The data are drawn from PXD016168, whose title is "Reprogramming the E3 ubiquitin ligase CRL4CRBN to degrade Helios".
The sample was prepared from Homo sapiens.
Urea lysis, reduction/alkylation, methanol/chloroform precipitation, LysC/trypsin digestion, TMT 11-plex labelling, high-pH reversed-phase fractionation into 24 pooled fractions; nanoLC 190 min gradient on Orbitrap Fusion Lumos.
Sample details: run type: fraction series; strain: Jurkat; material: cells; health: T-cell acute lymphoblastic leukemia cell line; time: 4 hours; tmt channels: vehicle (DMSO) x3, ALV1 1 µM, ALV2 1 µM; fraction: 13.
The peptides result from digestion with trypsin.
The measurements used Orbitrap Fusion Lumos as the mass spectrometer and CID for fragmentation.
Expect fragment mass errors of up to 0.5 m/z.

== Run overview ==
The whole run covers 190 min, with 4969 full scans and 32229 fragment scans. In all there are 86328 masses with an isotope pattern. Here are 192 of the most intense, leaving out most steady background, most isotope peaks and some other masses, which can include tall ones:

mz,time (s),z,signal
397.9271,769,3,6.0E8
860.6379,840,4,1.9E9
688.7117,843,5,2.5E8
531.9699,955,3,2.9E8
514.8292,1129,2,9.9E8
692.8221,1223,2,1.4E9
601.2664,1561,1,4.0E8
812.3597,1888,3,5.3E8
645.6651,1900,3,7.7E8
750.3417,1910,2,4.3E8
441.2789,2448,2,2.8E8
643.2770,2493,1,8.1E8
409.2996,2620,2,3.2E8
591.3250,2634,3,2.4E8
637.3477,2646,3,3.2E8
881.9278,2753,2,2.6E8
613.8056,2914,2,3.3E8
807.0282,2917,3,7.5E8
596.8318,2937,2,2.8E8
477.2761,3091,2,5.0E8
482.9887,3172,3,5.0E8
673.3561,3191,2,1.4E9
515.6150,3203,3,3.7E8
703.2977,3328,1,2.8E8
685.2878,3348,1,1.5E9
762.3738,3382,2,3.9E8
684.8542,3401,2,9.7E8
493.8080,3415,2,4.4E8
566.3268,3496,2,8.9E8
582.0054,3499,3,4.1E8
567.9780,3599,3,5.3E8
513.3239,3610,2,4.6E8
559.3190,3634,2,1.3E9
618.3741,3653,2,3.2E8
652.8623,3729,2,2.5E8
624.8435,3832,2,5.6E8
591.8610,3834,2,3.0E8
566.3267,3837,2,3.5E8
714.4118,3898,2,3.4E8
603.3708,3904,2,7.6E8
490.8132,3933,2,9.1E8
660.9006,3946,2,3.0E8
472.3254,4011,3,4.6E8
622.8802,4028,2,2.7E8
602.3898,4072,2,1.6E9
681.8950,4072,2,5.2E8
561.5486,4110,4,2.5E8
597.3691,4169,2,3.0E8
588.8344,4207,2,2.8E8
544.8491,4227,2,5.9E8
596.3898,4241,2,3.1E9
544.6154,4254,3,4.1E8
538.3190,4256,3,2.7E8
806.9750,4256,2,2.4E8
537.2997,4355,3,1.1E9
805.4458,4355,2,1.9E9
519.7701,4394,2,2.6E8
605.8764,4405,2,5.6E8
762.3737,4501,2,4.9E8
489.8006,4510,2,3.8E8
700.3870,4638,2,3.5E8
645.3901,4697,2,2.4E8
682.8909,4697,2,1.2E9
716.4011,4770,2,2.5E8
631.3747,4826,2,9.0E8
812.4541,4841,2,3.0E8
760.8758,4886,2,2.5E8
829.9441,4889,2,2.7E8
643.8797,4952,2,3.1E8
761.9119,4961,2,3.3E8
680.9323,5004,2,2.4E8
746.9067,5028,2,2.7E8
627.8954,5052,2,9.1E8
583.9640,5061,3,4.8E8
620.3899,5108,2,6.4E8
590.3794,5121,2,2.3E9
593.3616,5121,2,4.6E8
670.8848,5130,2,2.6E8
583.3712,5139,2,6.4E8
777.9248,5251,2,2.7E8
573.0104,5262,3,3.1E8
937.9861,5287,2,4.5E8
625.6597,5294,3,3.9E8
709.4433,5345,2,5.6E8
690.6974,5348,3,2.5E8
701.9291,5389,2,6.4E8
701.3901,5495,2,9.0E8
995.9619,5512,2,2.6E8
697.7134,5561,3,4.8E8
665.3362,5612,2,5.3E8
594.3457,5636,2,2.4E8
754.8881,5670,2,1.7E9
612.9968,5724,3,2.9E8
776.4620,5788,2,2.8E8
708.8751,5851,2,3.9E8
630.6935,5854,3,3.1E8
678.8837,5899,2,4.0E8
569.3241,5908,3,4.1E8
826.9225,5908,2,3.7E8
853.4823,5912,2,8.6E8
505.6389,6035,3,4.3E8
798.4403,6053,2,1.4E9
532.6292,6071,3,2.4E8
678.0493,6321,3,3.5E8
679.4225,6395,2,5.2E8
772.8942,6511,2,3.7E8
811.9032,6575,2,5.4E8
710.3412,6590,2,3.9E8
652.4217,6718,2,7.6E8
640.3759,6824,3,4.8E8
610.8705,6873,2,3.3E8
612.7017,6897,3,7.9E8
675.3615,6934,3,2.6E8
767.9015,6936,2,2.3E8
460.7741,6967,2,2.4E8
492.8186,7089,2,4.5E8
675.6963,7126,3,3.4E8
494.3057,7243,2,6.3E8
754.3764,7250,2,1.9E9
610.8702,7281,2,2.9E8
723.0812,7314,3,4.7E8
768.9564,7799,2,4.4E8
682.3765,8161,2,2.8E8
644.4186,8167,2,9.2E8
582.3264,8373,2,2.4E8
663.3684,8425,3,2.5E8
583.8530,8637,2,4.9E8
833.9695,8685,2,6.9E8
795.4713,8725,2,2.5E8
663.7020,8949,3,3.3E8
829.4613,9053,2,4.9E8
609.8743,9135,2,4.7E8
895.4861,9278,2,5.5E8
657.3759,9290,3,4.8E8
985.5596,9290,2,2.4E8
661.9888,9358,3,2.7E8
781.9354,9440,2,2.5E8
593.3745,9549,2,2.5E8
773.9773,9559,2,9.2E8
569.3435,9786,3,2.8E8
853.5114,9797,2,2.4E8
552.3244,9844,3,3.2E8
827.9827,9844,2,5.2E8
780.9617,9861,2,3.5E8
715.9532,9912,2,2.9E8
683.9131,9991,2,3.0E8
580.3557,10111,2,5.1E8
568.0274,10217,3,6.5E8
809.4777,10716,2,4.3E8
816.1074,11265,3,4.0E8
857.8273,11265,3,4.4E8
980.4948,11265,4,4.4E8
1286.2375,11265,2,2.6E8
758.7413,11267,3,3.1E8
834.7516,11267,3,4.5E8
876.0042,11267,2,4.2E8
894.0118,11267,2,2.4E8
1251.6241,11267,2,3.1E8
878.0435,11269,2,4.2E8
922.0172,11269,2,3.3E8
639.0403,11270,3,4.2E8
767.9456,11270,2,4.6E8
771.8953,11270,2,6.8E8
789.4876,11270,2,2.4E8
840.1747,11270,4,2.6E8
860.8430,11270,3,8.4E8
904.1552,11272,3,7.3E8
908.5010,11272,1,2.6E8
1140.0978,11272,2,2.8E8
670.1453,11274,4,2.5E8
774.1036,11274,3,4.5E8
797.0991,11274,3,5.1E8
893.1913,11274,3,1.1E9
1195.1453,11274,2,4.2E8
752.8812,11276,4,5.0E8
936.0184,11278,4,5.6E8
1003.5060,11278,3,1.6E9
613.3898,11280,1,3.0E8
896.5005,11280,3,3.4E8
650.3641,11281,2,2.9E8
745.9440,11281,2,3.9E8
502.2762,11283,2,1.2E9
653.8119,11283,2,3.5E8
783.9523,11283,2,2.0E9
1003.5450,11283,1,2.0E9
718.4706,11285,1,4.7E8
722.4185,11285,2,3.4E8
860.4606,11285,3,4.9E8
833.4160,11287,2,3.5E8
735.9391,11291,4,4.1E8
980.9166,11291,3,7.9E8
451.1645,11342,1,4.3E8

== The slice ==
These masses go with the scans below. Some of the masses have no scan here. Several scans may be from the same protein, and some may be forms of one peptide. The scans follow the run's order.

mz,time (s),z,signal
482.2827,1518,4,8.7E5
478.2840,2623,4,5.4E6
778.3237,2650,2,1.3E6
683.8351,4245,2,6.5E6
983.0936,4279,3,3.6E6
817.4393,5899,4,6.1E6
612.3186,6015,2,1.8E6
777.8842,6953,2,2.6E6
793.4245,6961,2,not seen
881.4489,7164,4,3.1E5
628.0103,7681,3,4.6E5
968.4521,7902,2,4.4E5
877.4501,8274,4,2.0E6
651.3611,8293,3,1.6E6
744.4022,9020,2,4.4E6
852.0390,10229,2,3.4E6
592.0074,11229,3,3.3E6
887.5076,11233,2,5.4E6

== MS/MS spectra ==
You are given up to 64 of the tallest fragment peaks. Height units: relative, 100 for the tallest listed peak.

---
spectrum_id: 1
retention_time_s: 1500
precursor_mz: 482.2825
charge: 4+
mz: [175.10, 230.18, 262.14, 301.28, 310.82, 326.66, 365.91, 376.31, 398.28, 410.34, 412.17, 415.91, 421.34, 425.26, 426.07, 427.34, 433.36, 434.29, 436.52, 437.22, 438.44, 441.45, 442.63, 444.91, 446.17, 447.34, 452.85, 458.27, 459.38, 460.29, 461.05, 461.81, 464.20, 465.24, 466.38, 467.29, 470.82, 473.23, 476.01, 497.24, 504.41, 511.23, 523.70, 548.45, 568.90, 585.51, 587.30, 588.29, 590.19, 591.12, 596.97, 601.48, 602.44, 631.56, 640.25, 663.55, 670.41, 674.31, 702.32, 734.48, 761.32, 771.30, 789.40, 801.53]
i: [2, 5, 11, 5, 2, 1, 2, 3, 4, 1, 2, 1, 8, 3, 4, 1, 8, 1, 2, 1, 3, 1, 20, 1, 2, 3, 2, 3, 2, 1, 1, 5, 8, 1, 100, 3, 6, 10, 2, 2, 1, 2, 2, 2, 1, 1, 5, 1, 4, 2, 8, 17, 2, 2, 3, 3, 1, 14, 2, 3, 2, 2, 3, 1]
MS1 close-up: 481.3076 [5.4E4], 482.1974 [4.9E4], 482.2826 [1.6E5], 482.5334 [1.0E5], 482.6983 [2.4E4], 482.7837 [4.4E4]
Candidates, best first:
1. (+229.16)-VEEM(+15.99)PHK(+229.16)PQK(+229.16)	high
Marked peaks: 376.31 y1; 442.63 b7^3; 458.27 b2; 548.45 y5^2; 587.30 b3; 588.29 b3+i; 596.97 y6^2; 601.48 y3; 602.44 y3+i; 663.55 b7^2; 734.48 b4

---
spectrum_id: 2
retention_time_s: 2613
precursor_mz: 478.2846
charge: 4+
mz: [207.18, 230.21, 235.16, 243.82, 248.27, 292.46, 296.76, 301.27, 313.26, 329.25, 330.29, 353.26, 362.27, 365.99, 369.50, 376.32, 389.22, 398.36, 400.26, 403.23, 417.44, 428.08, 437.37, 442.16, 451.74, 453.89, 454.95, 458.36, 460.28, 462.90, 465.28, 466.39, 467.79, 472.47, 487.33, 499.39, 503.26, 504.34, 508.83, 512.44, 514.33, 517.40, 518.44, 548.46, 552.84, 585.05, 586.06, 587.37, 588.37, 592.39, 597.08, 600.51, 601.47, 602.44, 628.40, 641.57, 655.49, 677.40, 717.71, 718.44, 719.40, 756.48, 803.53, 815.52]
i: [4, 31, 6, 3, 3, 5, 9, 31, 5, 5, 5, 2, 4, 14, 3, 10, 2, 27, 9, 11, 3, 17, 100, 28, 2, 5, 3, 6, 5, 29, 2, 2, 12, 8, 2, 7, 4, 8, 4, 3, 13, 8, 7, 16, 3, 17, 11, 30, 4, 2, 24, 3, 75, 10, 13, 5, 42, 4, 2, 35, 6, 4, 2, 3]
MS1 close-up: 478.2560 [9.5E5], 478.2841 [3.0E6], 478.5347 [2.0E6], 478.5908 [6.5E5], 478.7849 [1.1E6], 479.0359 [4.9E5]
Against scan 1, this peptide measures about 15.99 Da lighter. Recurring here: that scan's b2, b3, y1, y3, y5^2 and y6^2. Moved by the same mass, divided by the ion's charge: scan 1's b4 to 718.44, b7^2 to 655.49, b7^3 to 437.37.
Candidates, best first:
1. (+229.16)-VEEMPHK(+229.16)PQK(+229.16)	high
Marked peaks: 301.27 a1; 329.25 b1; 365.99 y5^3; 376.32 y1; 398.36 y6^3; 437.37 b7^3; 442.16 y7^3; 458.36 b2; 467.79 b6-H2O^2; 504.34 y2; 548.46 y5^2; 587.37 b3; 588.37 b3+i; 597.08 y6^2; 601.47 y3; 602.44 y3+i; 655.49 b7^2; 718.44 b4; 719.40 b4+i; 815.52 b5

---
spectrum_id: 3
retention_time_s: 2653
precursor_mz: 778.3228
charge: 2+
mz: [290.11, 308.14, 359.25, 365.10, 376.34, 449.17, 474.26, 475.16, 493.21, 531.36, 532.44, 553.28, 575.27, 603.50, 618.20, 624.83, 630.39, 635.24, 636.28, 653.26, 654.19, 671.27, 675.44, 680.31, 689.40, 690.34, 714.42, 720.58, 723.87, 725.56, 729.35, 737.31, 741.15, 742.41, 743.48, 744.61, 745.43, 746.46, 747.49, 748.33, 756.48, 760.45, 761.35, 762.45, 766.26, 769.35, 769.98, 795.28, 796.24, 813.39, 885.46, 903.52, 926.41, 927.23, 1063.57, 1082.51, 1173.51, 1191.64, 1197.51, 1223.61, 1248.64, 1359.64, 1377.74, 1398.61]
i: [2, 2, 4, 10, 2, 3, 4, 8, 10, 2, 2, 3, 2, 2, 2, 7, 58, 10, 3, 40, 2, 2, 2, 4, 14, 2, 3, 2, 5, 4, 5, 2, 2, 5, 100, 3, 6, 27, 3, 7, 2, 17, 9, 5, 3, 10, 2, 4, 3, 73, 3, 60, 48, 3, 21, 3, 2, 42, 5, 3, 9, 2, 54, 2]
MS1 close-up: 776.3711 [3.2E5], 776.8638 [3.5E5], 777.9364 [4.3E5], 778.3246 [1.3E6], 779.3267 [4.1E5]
Candidates, best first:
1. (+229.16)-EDGVLC(+57.02)C(+57.02)QGEC(+57.02)	high
Marked peaks: 290.11 y2-H2O; 308.14 y2; 359.25 b1; 365.10 y3; 474.26 b2; 475.16 y4-H2O; 493.21 y4; 531.36 b3; 630.39 b4; 635.24 y5-H2O; 653.26 y5; 654.19 y5+i; 725.56 b5-H2O; 743.48 b5; 744.61 b5+i; 769.35 precursor-H2O^2; 795.28 y6-H2O; 813.39 y6; 885.46 b6-H2O; 903.52 b6; 926.41 y7; 927.23 y7+i; 1063.57 b7; 1082.51 y9; 1173.51 b8-H2O; 1191.64 b8; 1197.51 y10; 1248.64 b9; 1359.64 b10-H2O; 1377.74 b10

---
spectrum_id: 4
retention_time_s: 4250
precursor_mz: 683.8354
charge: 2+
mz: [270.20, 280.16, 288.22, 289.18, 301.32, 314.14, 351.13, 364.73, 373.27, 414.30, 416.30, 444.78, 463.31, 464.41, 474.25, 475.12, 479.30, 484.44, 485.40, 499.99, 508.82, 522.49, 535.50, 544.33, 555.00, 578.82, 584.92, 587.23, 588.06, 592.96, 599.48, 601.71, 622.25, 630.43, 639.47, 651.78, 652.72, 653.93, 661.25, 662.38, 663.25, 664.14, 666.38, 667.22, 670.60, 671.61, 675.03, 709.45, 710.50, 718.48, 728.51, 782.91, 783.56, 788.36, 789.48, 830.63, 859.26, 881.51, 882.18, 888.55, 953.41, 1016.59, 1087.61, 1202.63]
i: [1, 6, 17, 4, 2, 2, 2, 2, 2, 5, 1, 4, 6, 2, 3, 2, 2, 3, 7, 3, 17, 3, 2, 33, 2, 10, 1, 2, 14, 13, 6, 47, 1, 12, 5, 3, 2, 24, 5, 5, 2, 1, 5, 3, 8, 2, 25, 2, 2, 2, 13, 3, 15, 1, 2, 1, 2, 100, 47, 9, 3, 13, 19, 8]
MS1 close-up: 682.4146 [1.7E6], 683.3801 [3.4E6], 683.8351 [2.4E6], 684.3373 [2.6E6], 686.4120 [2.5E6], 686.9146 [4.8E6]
Candidates, best first:
1. (+229.16)-AIANEC(+57.02)QANF	high
Marked peaks: 280.16 y2; 301.32 b1; 351.13 y3; 414.30 b2; 479.30 y4; 485.40 b3; 599.48 b4; 639.47 y5; 675.03 precursor-H2O^2; 728.51 b5; 882.18 y7; 888.55 b6; 953.41 y8; 1016.59 b7; 1087.61 b8

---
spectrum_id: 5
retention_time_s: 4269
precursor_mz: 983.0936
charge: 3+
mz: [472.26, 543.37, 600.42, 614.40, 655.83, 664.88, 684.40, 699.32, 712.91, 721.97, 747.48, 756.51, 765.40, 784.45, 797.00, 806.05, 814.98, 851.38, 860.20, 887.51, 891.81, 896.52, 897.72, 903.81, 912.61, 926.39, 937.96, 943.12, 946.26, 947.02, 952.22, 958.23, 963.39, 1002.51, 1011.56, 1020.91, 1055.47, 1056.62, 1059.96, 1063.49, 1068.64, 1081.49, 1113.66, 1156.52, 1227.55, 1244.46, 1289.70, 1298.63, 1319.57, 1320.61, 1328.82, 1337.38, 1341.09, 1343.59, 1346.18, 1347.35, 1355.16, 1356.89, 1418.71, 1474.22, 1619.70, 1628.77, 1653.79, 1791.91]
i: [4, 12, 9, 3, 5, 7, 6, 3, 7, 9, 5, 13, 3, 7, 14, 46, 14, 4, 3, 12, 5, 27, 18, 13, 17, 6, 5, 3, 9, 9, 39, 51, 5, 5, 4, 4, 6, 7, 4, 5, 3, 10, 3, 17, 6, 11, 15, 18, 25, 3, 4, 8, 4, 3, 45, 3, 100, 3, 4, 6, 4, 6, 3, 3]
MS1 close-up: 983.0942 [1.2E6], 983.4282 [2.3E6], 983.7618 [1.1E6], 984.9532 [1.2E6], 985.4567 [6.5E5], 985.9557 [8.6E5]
Candidates, best first:
1. (+229.16)-QGGAGPSQGSGGGTGGSVYTEDNDDDLYG	high
Marked peaks: 472.26 b3; 543.37 b4; 600.42 b5; 664.88 b14^2; 684.40 b15-H2O^2; 712.91 b16-H2O^2; 721.97 b16^2; 756.51 a7 or b17-H2O^2; 765.40 b17^2; 784.45 b7; 806.05 b18-H2O^2; 814.98 b18^2; 887.51 b19-H2O^2; 896.52 b19^2; 912.61 b8; 926.39 y8; 1002.51 b21-H2O^2; 1011.56 b21^2; 1055.47 y9; 1056.62 b10; 1113.66 b11; 1156.52 y10; 1227.55 b13; 1289.70 b26-H2O^2; 1298.63 b26^2; 1319.57 y11; 1320.61 y11+i; 1328.82 b14; 1346.18 b27-H2O^2; 1355.16 b27^2; 1418.71 y12; 1619.70 y15; 1628.77 b18; 1791.91 b19

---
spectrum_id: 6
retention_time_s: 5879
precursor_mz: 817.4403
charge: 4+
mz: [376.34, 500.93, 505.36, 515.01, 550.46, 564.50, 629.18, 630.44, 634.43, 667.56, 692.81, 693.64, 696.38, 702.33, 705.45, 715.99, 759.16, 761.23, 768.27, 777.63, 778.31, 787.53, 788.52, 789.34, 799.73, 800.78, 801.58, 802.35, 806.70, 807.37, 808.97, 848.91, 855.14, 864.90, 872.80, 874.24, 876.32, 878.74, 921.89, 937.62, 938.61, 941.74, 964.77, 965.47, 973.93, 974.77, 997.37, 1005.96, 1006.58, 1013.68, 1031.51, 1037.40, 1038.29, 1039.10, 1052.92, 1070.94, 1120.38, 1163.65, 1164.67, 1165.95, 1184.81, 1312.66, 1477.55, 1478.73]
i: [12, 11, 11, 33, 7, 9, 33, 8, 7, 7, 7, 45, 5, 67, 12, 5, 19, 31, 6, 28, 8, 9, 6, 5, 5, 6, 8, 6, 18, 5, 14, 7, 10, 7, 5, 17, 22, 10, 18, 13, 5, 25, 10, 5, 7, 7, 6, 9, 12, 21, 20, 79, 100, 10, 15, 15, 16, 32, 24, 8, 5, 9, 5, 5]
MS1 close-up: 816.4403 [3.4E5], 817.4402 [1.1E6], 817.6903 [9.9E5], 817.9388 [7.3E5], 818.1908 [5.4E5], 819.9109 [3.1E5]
Candidates, best first:
1. (+229.16)-GK(+229.16)PTGEVEEMTEK(+229.16)PEMTAEEK(+229.16)	high
Marked peaks: 376.34 y1; 505.36 y2; 515.01 b6^2; 564.50 b7^2; 629.18 b8^2; 634.43 y3; 693.64 b9^2; 702.33 b13^3; 705.45 y4; 759.16 b10^2; 761.23 y9^2; 777.63 b15^3; 806.70 y5; 855.14 b17^3; 874.24 b12^2; 876.32 y11^2; 878.74 b18^3; 921.89 b19^3; 937.62 y6; 938.61 y6+i; 941.74 y12^2; 964.77 b20^3; 1005.96 y13^2; 1052.92 b13^2; 1070.94 y14^2; 1120.38 y15^2; 1163.65 y8; 1164.67 y8+i; 1165.95 b15^2; 1184.81 y16^2

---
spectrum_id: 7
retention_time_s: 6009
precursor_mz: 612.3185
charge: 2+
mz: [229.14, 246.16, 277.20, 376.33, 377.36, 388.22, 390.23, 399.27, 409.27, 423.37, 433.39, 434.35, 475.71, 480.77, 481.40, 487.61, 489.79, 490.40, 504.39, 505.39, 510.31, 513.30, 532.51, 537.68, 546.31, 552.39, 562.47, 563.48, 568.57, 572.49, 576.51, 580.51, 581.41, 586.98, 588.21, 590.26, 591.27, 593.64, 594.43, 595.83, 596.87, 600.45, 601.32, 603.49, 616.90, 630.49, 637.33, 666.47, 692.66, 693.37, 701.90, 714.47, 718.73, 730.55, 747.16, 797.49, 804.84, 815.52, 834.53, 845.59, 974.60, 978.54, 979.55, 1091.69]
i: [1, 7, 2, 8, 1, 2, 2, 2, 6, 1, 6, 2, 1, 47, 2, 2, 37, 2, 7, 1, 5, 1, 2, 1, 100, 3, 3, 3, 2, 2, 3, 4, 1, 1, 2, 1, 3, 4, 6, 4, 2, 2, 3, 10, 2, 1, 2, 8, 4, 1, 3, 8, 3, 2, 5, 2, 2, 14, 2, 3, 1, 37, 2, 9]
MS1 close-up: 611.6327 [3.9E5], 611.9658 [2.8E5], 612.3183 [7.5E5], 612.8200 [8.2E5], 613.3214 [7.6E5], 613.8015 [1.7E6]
Candidates, best first:
1. (+229.16)-C(+57.02)PNLTYLN	high
Marked peaks: 246.16 y2; 409.27 y3; 510.31 y4; 601.32 b3; 603.49 precursor-H2O^2; 714.47 b4; 797.49 b5-H2O; 815.52 b5; 834.53 y7; 978.54 b6; 979.55 b6+i; 1091.69 b7

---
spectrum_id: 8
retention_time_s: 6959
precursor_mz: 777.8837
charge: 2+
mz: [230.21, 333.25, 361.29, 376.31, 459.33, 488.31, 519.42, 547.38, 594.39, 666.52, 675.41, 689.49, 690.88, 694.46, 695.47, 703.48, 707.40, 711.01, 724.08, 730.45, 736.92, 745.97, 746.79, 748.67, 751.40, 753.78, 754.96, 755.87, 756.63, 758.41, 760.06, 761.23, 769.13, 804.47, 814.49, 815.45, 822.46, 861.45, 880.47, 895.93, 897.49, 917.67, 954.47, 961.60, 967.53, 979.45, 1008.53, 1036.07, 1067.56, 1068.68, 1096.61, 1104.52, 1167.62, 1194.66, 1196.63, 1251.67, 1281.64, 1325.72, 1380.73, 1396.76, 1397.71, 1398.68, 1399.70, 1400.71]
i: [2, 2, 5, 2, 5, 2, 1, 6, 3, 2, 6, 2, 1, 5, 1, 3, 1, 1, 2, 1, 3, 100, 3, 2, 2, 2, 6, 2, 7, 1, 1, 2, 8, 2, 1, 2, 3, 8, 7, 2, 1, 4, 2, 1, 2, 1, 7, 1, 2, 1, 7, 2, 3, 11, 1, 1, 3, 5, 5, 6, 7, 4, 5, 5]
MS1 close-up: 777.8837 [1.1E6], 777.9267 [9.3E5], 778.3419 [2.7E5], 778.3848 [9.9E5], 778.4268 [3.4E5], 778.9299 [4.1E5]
Candidates, best first:
1. (+229.16)-MWFGESEANVR	high
Marked peaks: 361.29 b1; 459.33 y4; 547.38 b2; 675.41 y6; 694.46 b3; 695.47 b3+i; 769.13 precursor-H2O^2; 861.45 y8; 880.47 b5; 967.53 b6; 1008.53 y9; 1096.61 b7; 1167.62 b8; 1194.66 y10; 1281.64 b9; 1380.73 b10

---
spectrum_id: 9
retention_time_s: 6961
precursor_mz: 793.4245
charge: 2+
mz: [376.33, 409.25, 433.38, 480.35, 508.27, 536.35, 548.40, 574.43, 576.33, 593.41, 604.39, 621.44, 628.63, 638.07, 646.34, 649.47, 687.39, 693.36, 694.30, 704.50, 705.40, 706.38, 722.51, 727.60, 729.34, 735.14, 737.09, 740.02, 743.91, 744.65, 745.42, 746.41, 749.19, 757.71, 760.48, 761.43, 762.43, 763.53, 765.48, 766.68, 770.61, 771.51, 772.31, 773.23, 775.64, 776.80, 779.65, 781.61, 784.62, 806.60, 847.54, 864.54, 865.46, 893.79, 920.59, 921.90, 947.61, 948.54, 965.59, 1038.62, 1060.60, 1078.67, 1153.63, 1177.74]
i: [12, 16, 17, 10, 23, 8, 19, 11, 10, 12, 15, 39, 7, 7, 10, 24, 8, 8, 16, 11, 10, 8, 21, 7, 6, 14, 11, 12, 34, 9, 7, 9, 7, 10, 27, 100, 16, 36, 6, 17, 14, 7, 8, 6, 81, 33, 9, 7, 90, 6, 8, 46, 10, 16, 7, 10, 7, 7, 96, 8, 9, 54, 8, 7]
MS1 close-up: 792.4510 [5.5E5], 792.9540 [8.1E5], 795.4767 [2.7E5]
Candidates, best first:
1. FFNVLTTNTDGK(+229.16)	high
Marked peaks: 376.33 y1; 409.25 b3; 433.38 y2; 480.35 a4; 508.27 b4; 548.40 y3; 593.41 a5; 604.39 b5-NH3; 621.44 b5; 646.34 y10^2; 649.47 y4; 704.50 b6-H2O; 722.51 b6; 763.53 y5; 784.62 precursor-H2O^2; 806.60 b7-NH3; 847.54 y6-NH3; 864.54 y6; 865.46 y6+i; 920.59 b8-NH3; 947.61 y7-H2O; 965.59 y7; 1038.62 b9; 1078.67 y8; 1153.63 b10; 1177.74 y9

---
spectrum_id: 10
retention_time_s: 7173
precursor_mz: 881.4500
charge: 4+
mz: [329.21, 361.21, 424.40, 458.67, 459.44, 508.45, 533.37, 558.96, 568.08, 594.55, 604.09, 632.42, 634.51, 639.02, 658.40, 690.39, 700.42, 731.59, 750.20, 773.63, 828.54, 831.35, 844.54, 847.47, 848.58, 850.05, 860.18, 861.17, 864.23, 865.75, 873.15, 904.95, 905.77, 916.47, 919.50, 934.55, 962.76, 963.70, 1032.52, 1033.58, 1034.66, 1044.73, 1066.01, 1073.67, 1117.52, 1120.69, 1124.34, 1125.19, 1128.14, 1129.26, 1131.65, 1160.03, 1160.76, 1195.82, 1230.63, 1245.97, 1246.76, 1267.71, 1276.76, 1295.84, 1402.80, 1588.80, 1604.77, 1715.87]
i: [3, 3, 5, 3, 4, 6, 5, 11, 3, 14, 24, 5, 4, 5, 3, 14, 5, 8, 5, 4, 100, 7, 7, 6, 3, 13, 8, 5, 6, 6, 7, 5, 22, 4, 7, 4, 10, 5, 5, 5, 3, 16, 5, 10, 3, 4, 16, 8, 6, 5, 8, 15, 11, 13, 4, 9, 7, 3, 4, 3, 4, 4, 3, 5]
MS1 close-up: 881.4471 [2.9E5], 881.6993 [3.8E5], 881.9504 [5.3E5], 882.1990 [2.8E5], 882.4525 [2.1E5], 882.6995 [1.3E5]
Candidates, best first:
1. (+229.16)-VPC(+57.02)NFSVTAAC(+57.02)YDPSK(+229.16)PQTQM(+15.99)QLIHR	fairly high
Marked peaks: 329.21 b1; 604.09 y13^3; 634.51 y10^2; 690.39 y15-H2O^3; 700.42 b4; 847.47 b5; 848.58 b5+i; 904.95 y13^2; 916.47 b6-H2O; 934.55 b6; 962.76 y14^2; 1117.52 b8-NH3; 1124.34 y16^2; 1160.03 y17^2; 1245.97 y19^2; 1267.71 y10; 1276.76 b10

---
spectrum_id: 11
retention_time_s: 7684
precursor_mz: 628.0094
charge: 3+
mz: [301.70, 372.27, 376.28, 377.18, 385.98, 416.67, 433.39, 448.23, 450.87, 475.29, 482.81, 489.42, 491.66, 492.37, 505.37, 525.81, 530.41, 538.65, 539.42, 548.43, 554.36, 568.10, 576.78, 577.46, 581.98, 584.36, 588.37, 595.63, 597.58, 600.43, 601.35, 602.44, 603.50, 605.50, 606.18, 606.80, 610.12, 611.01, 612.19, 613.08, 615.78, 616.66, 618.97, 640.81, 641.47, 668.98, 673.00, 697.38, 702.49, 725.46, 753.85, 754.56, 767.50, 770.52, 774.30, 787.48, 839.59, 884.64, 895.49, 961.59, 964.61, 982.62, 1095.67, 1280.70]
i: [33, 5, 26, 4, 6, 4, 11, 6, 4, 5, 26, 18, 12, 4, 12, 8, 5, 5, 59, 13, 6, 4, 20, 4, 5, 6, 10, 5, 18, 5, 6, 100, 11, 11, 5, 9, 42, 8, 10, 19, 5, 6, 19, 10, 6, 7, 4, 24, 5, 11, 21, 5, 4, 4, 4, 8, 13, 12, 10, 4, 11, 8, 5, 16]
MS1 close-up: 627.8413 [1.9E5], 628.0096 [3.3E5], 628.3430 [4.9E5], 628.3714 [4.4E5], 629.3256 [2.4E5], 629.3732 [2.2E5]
Candidates, best first:
1. (+229.16)-FEFNQSLGQPEK(+229.16)	high
Marked peaks: 301.70 y3^2; 376.28 y1; 450.87 y6^2; 482.81 b6-H2O^2; 491.66 b6^2; 505.37 y2; 539.42 b7-H2O^2; 548.43 b7^2; 576.78 b8^2; 584.36 y3-H2O; 602.44 y3; 603.50 y3+i; 640.81 b9^2; 753.85 b11^2 or y11^2; 767.50 b4; 770.52 y5-NH3; 787.48 y5; 895.49 b5; 964.61 b6-H2O; 982.62 b6; 1095.67 b7; 1280.70 b9

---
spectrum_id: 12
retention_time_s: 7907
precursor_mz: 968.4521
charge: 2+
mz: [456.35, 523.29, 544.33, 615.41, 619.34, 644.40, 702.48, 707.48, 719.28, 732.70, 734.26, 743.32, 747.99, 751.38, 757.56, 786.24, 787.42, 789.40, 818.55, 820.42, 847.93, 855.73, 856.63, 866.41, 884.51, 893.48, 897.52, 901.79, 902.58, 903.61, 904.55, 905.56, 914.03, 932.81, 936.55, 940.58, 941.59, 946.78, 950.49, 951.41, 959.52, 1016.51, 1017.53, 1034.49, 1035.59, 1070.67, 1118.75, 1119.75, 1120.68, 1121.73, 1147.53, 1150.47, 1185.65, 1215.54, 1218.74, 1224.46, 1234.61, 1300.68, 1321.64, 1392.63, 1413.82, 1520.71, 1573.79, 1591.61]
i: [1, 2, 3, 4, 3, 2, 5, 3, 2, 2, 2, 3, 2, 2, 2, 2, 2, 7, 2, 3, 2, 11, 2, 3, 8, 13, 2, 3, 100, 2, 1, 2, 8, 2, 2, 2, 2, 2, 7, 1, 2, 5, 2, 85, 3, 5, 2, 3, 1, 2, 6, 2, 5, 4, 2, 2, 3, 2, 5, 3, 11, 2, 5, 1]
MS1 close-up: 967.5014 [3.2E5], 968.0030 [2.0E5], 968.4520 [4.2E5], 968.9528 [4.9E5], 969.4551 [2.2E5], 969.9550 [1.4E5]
Candidates, best first:
1. (+229.16)-WQASSLPADDLC(+57.02)TEN	high
Marked peaks: 523.29 y4; 544.33 b2; 615.41 b3; 619.34 y5-NH3; 702.48 b4; 751.38 y6; 789.40 b5; 866.41 y7; 884.51 b6-H2O; 902.58 b6; 903.61 b6+i; 1016.51 y9-H2O; 1034.49 y9; 1035.59 y9+i; 1070.67 b8; 1147.53 y10; 1185.65 b9; 1234.61 y11; 1300.68 b10; 1321.64 y12; 1392.63 y13; 1413.82 b11; 1573.79 b12

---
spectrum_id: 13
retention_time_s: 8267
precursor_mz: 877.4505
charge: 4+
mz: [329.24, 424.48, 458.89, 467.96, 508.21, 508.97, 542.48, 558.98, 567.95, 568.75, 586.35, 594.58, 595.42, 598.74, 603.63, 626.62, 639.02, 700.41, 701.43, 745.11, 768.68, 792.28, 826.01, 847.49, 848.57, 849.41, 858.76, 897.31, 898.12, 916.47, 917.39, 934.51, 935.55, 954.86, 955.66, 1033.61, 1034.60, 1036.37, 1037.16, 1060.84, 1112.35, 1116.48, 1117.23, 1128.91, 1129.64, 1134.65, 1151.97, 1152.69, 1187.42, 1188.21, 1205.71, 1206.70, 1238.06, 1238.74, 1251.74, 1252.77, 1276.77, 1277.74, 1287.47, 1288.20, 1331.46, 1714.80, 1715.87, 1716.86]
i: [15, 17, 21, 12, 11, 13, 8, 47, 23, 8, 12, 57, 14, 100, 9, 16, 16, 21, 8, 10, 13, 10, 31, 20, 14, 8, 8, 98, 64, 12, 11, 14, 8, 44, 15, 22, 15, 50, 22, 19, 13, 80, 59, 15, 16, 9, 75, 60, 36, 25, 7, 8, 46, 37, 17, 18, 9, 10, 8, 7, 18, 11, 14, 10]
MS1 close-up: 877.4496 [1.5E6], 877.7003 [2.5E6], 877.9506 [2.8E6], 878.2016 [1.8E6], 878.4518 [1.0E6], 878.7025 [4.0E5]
Relative to scan 10, this peptide measures about 16.00 Da lighter. Shared peaks include scan 10's b1, b4, b5, b6 and b10. Shifted by that mass, divided by the ion's charge: that scan's y10 to 1251.74, y10^2 to 626.62, y13^2 to 897.31, y13^3 to 598.74, y14^2 to 954.86.
Candidates, best first:
1. (+229.16)-VPC(+57.02)NFSVTAAC(+57.02)YDPSK(+229.16)PQTQMQLIHR	high
Marked peaks: 329.24 b1; 424.48 b5^2; 467.96 b6^2; 567.95 b8^2; 586.35 b3; 598.74 y13^3; 626.62 y10^2; 639.02 b10^2; 700.41 b4; 701.43 b4+i; 847.49 b5; 848.57 b5+i; 858.76 y20^3; 897.31 y13^2; 916.47 b6-H2O; 934.51 b6; 935.55 b6+i; 954.86 y14^2; 1033.61 b7; 1034.60 b7+i; 1036.37 y15^2; 1116.48 y16^2; 1128.91 b16^2; 1134.65 b8; 1151.97 y17^2; 1187.42 y18^2; 1205.71 b9; 1238.06 y19^2; 1251.74 y10; 1276.77 b10; 1287.47 y20^2; 1714.80 b13

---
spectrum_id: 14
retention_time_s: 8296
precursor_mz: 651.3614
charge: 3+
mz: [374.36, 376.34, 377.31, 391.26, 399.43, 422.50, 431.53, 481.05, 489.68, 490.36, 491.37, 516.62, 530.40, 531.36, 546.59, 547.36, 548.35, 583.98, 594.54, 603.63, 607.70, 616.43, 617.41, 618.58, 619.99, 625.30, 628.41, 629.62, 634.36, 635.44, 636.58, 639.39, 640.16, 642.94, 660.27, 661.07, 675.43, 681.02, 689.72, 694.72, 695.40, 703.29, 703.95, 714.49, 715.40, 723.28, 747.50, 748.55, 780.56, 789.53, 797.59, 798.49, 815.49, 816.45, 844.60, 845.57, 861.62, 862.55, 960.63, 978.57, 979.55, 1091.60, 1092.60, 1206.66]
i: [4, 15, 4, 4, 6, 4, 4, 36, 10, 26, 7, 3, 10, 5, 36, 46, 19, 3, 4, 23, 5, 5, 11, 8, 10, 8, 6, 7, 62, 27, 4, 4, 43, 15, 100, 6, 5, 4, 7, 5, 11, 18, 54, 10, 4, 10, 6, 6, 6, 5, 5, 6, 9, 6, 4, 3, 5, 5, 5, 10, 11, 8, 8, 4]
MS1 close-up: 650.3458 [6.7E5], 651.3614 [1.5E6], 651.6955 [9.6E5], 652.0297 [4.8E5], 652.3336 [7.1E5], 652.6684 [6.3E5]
Relative to scan 7, the neutral mass is about 728.44 Da heavier. Shared peaks include scan 7's b4, b5, b6 and b7.
Candidates, best first:
1. (+229.16)-C(+57.02)PNLTYLNLSGNK(+229.16)	high
Marked peaks: 374.36 y5^2; 376.34 y1; 377.31 y1+i; 431.53 y6^2; 481.05 b6-H2O^2; 489.68 b6^2; 490.36 y2; 491.37 y2+i; 530.40 y3-NH3; 546.59 b7^2; 547.36 y3; 548.35 y3+i; 603.63 b8^2; 616.43 y4-H2O; 617.41 y4-NH3; 619.99 y9^2; 634.36 y4; 635.44 y4+i; 660.27 b9^2; 703.29 b10^2; 714.49 b4; 715.40 b4+i; 747.50 y5; 798.49 b5-NH3; 815.49 b5; 816.45 b5+i; 861.62 y6; 978.57 b6; 1091.60 b7

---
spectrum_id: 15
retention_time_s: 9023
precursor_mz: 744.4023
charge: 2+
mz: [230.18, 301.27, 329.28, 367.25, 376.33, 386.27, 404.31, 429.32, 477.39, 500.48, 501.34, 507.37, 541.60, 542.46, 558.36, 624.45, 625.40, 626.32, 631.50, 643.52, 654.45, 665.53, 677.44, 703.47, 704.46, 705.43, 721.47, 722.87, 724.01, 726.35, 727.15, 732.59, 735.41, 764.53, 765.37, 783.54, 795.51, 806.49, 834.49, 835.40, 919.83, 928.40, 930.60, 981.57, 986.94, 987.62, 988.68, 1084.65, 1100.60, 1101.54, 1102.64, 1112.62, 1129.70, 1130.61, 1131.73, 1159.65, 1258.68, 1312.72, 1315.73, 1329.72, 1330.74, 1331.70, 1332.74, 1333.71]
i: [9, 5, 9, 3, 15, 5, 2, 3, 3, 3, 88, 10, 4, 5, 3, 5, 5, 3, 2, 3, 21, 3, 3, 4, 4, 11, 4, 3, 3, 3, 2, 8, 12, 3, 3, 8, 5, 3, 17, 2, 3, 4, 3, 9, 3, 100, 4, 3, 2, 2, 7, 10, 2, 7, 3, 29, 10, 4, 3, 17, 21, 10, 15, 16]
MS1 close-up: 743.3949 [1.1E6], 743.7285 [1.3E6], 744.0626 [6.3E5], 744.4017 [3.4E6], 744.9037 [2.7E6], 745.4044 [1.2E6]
Candidates, best first:
1. (+229.16)-VGDGFEFMK(+229.16)	high
Marked peaks: 301.27 a1; 329.28 b1; 376.33 y1; 386.27 b2; 501.34 b3; 507.37 y2; 558.36 b4; 654.45 y3; 677.44 a5; 705.43 b5; 735.41 precursor-H2O^2; 783.54 y4; 806.49 a6; 834.49 b6; 835.40 b6+i; 930.60 y5; 981.57 b7; 987.62 y6; 988.68 y6+i; 1102.64 y7; 1112.62 b8; 1159.65 y8

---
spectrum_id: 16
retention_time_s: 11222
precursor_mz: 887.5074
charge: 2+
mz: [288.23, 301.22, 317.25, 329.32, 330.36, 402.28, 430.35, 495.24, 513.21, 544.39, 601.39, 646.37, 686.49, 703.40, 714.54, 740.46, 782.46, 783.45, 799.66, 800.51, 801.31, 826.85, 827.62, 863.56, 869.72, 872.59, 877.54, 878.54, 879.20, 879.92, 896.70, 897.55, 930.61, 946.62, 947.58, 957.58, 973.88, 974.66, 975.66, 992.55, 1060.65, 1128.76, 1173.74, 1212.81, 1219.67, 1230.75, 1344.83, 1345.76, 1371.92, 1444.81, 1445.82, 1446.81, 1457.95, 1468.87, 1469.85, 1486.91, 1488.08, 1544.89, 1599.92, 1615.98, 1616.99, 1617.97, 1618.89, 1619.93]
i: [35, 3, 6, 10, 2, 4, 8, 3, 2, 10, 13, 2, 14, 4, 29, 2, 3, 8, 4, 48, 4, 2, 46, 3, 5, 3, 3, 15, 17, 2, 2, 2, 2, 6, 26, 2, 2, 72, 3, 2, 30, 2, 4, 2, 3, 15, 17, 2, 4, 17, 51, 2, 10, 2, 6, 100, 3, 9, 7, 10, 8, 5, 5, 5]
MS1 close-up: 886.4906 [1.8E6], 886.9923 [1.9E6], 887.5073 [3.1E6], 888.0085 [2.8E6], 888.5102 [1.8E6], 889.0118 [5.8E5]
Candidates, best first:
1. (+229.16)-SINGILFPGGSVDLR	high
Marked peaks: 288.23 y2; 317.25 b1; 402.28 a2; 430.35 b2; 544.39 b3; 601.39 b4; 646.37 y6; 686.49 a5; 703.40 y7; 714.54 b5; 782.46 y8-H2O; 783.45 y8-NH3; 799.66 a6; 800.51 y8; 827.62 b6; 878.54 precursor-H2O^2; 930.61 y9-NH3; 946.62 a7; 947.58 y9; 957.58 b7-NH3; 974.66 b7; 975.66 b7+i; 1060.65 y10; 1128.76 b9; 1173.74 y11; 1212.81 y12-H2O; 1230.75 y12; 1344.83 y13; 1345.76 y13+i; 1371.92 b12; 1457.95 y14; 1468.87 b13-H2O; 1469.85 b13-NH3; 1486.91 b13; 1488.08 b13+i; 1599.92 b14

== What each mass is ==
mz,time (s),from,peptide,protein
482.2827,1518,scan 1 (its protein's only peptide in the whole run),(+229.16)-VEEM(+15.99)PHK(+229.16)PQK(+229.16),ORC6 (rests on one peptide)
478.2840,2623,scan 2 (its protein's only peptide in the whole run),(+229.16)-VEEMPHK(+229.16)PQK(+229.16),ORC6 (rests on one peptide)
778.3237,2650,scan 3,(+229.16)-EDGVLC(+57.02)C(+57.02)QGEC(+57.02),SRM
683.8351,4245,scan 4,(+229.16)-AIANEC(+57.02)QANF,VCP
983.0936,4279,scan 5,(+229.16)-QGGAGPSQGSGGGTGGSVYTEDNDDDLYG,VCP
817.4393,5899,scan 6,(+229.16)-GK(+229.16)PTGEVEEMTEK(+229.16)PEMTAEEK(+229.16),CFAP36
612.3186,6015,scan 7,(+229.16)-C(+57.02)PNLTYLN,ANP32E
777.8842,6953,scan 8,(+229.16)-MWFGESEANVR,VCP
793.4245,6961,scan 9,FFNVLTTNTDGK(+229.16),GGH
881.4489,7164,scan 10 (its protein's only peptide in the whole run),(+229.16)-VPC(+57.02)NFSVTAAC(+57.02)YDPSK(+229.16)PQTQM(+15.99)QLIHR,DBR1 (rests on one peptide)
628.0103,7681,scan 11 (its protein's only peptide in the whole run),(+229.16)-FEFNQSLGQPEK(+229.16),USP28 (rests on one peptide)
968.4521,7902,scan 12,(+229.16)-WQASSLPADDLC(+57.02)TEN,DYNC1H1
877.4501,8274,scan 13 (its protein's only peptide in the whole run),(+229.16)-VPC(+57.02)NFSVTAAC(+57.02)YDPSK(+229.16)PQTQMQLIHR,DBR1 (rests on one peptide)
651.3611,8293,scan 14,(+229.16)-C(+57.02)PNLTYLNLSGNK(+229.16),ANP32E
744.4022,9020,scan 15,(+229.16)-VGDGFEFMK(+229.16),SRM
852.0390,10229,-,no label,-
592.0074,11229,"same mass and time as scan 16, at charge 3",(+229.16)-SINGILFPGGSVDLR,GGH
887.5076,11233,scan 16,(+229.16)-SINGILFPGGSVDLR,GGH

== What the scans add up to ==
- Scans 3 and 15: 2 peptides of Spermidine synthase (SRM, P19623). These scans cover residues 153-161 and 199-209 of its 302 residues.
- Scans 4, 5 and 8: 3 peptides of Transitional endoplasmic reticulum ATPase (VCP, P55072). These scans cover residues 530-539, 550-560 and 778-806 of its 806 residues.
- Scans 7 and 14: 2 peptides of Acidic leucine-rich nuclear phosphoprotein 32 family member E (ANP32E, Q9BTT0). These scans cover residues 87-99 of its 268 residues.
- Scans 9 and 16: 2 peptides of Gamma-glutamyl hydrolase (GGH, Q92820). These scans cover residues 89-103 and 213-224 of its 318 residues.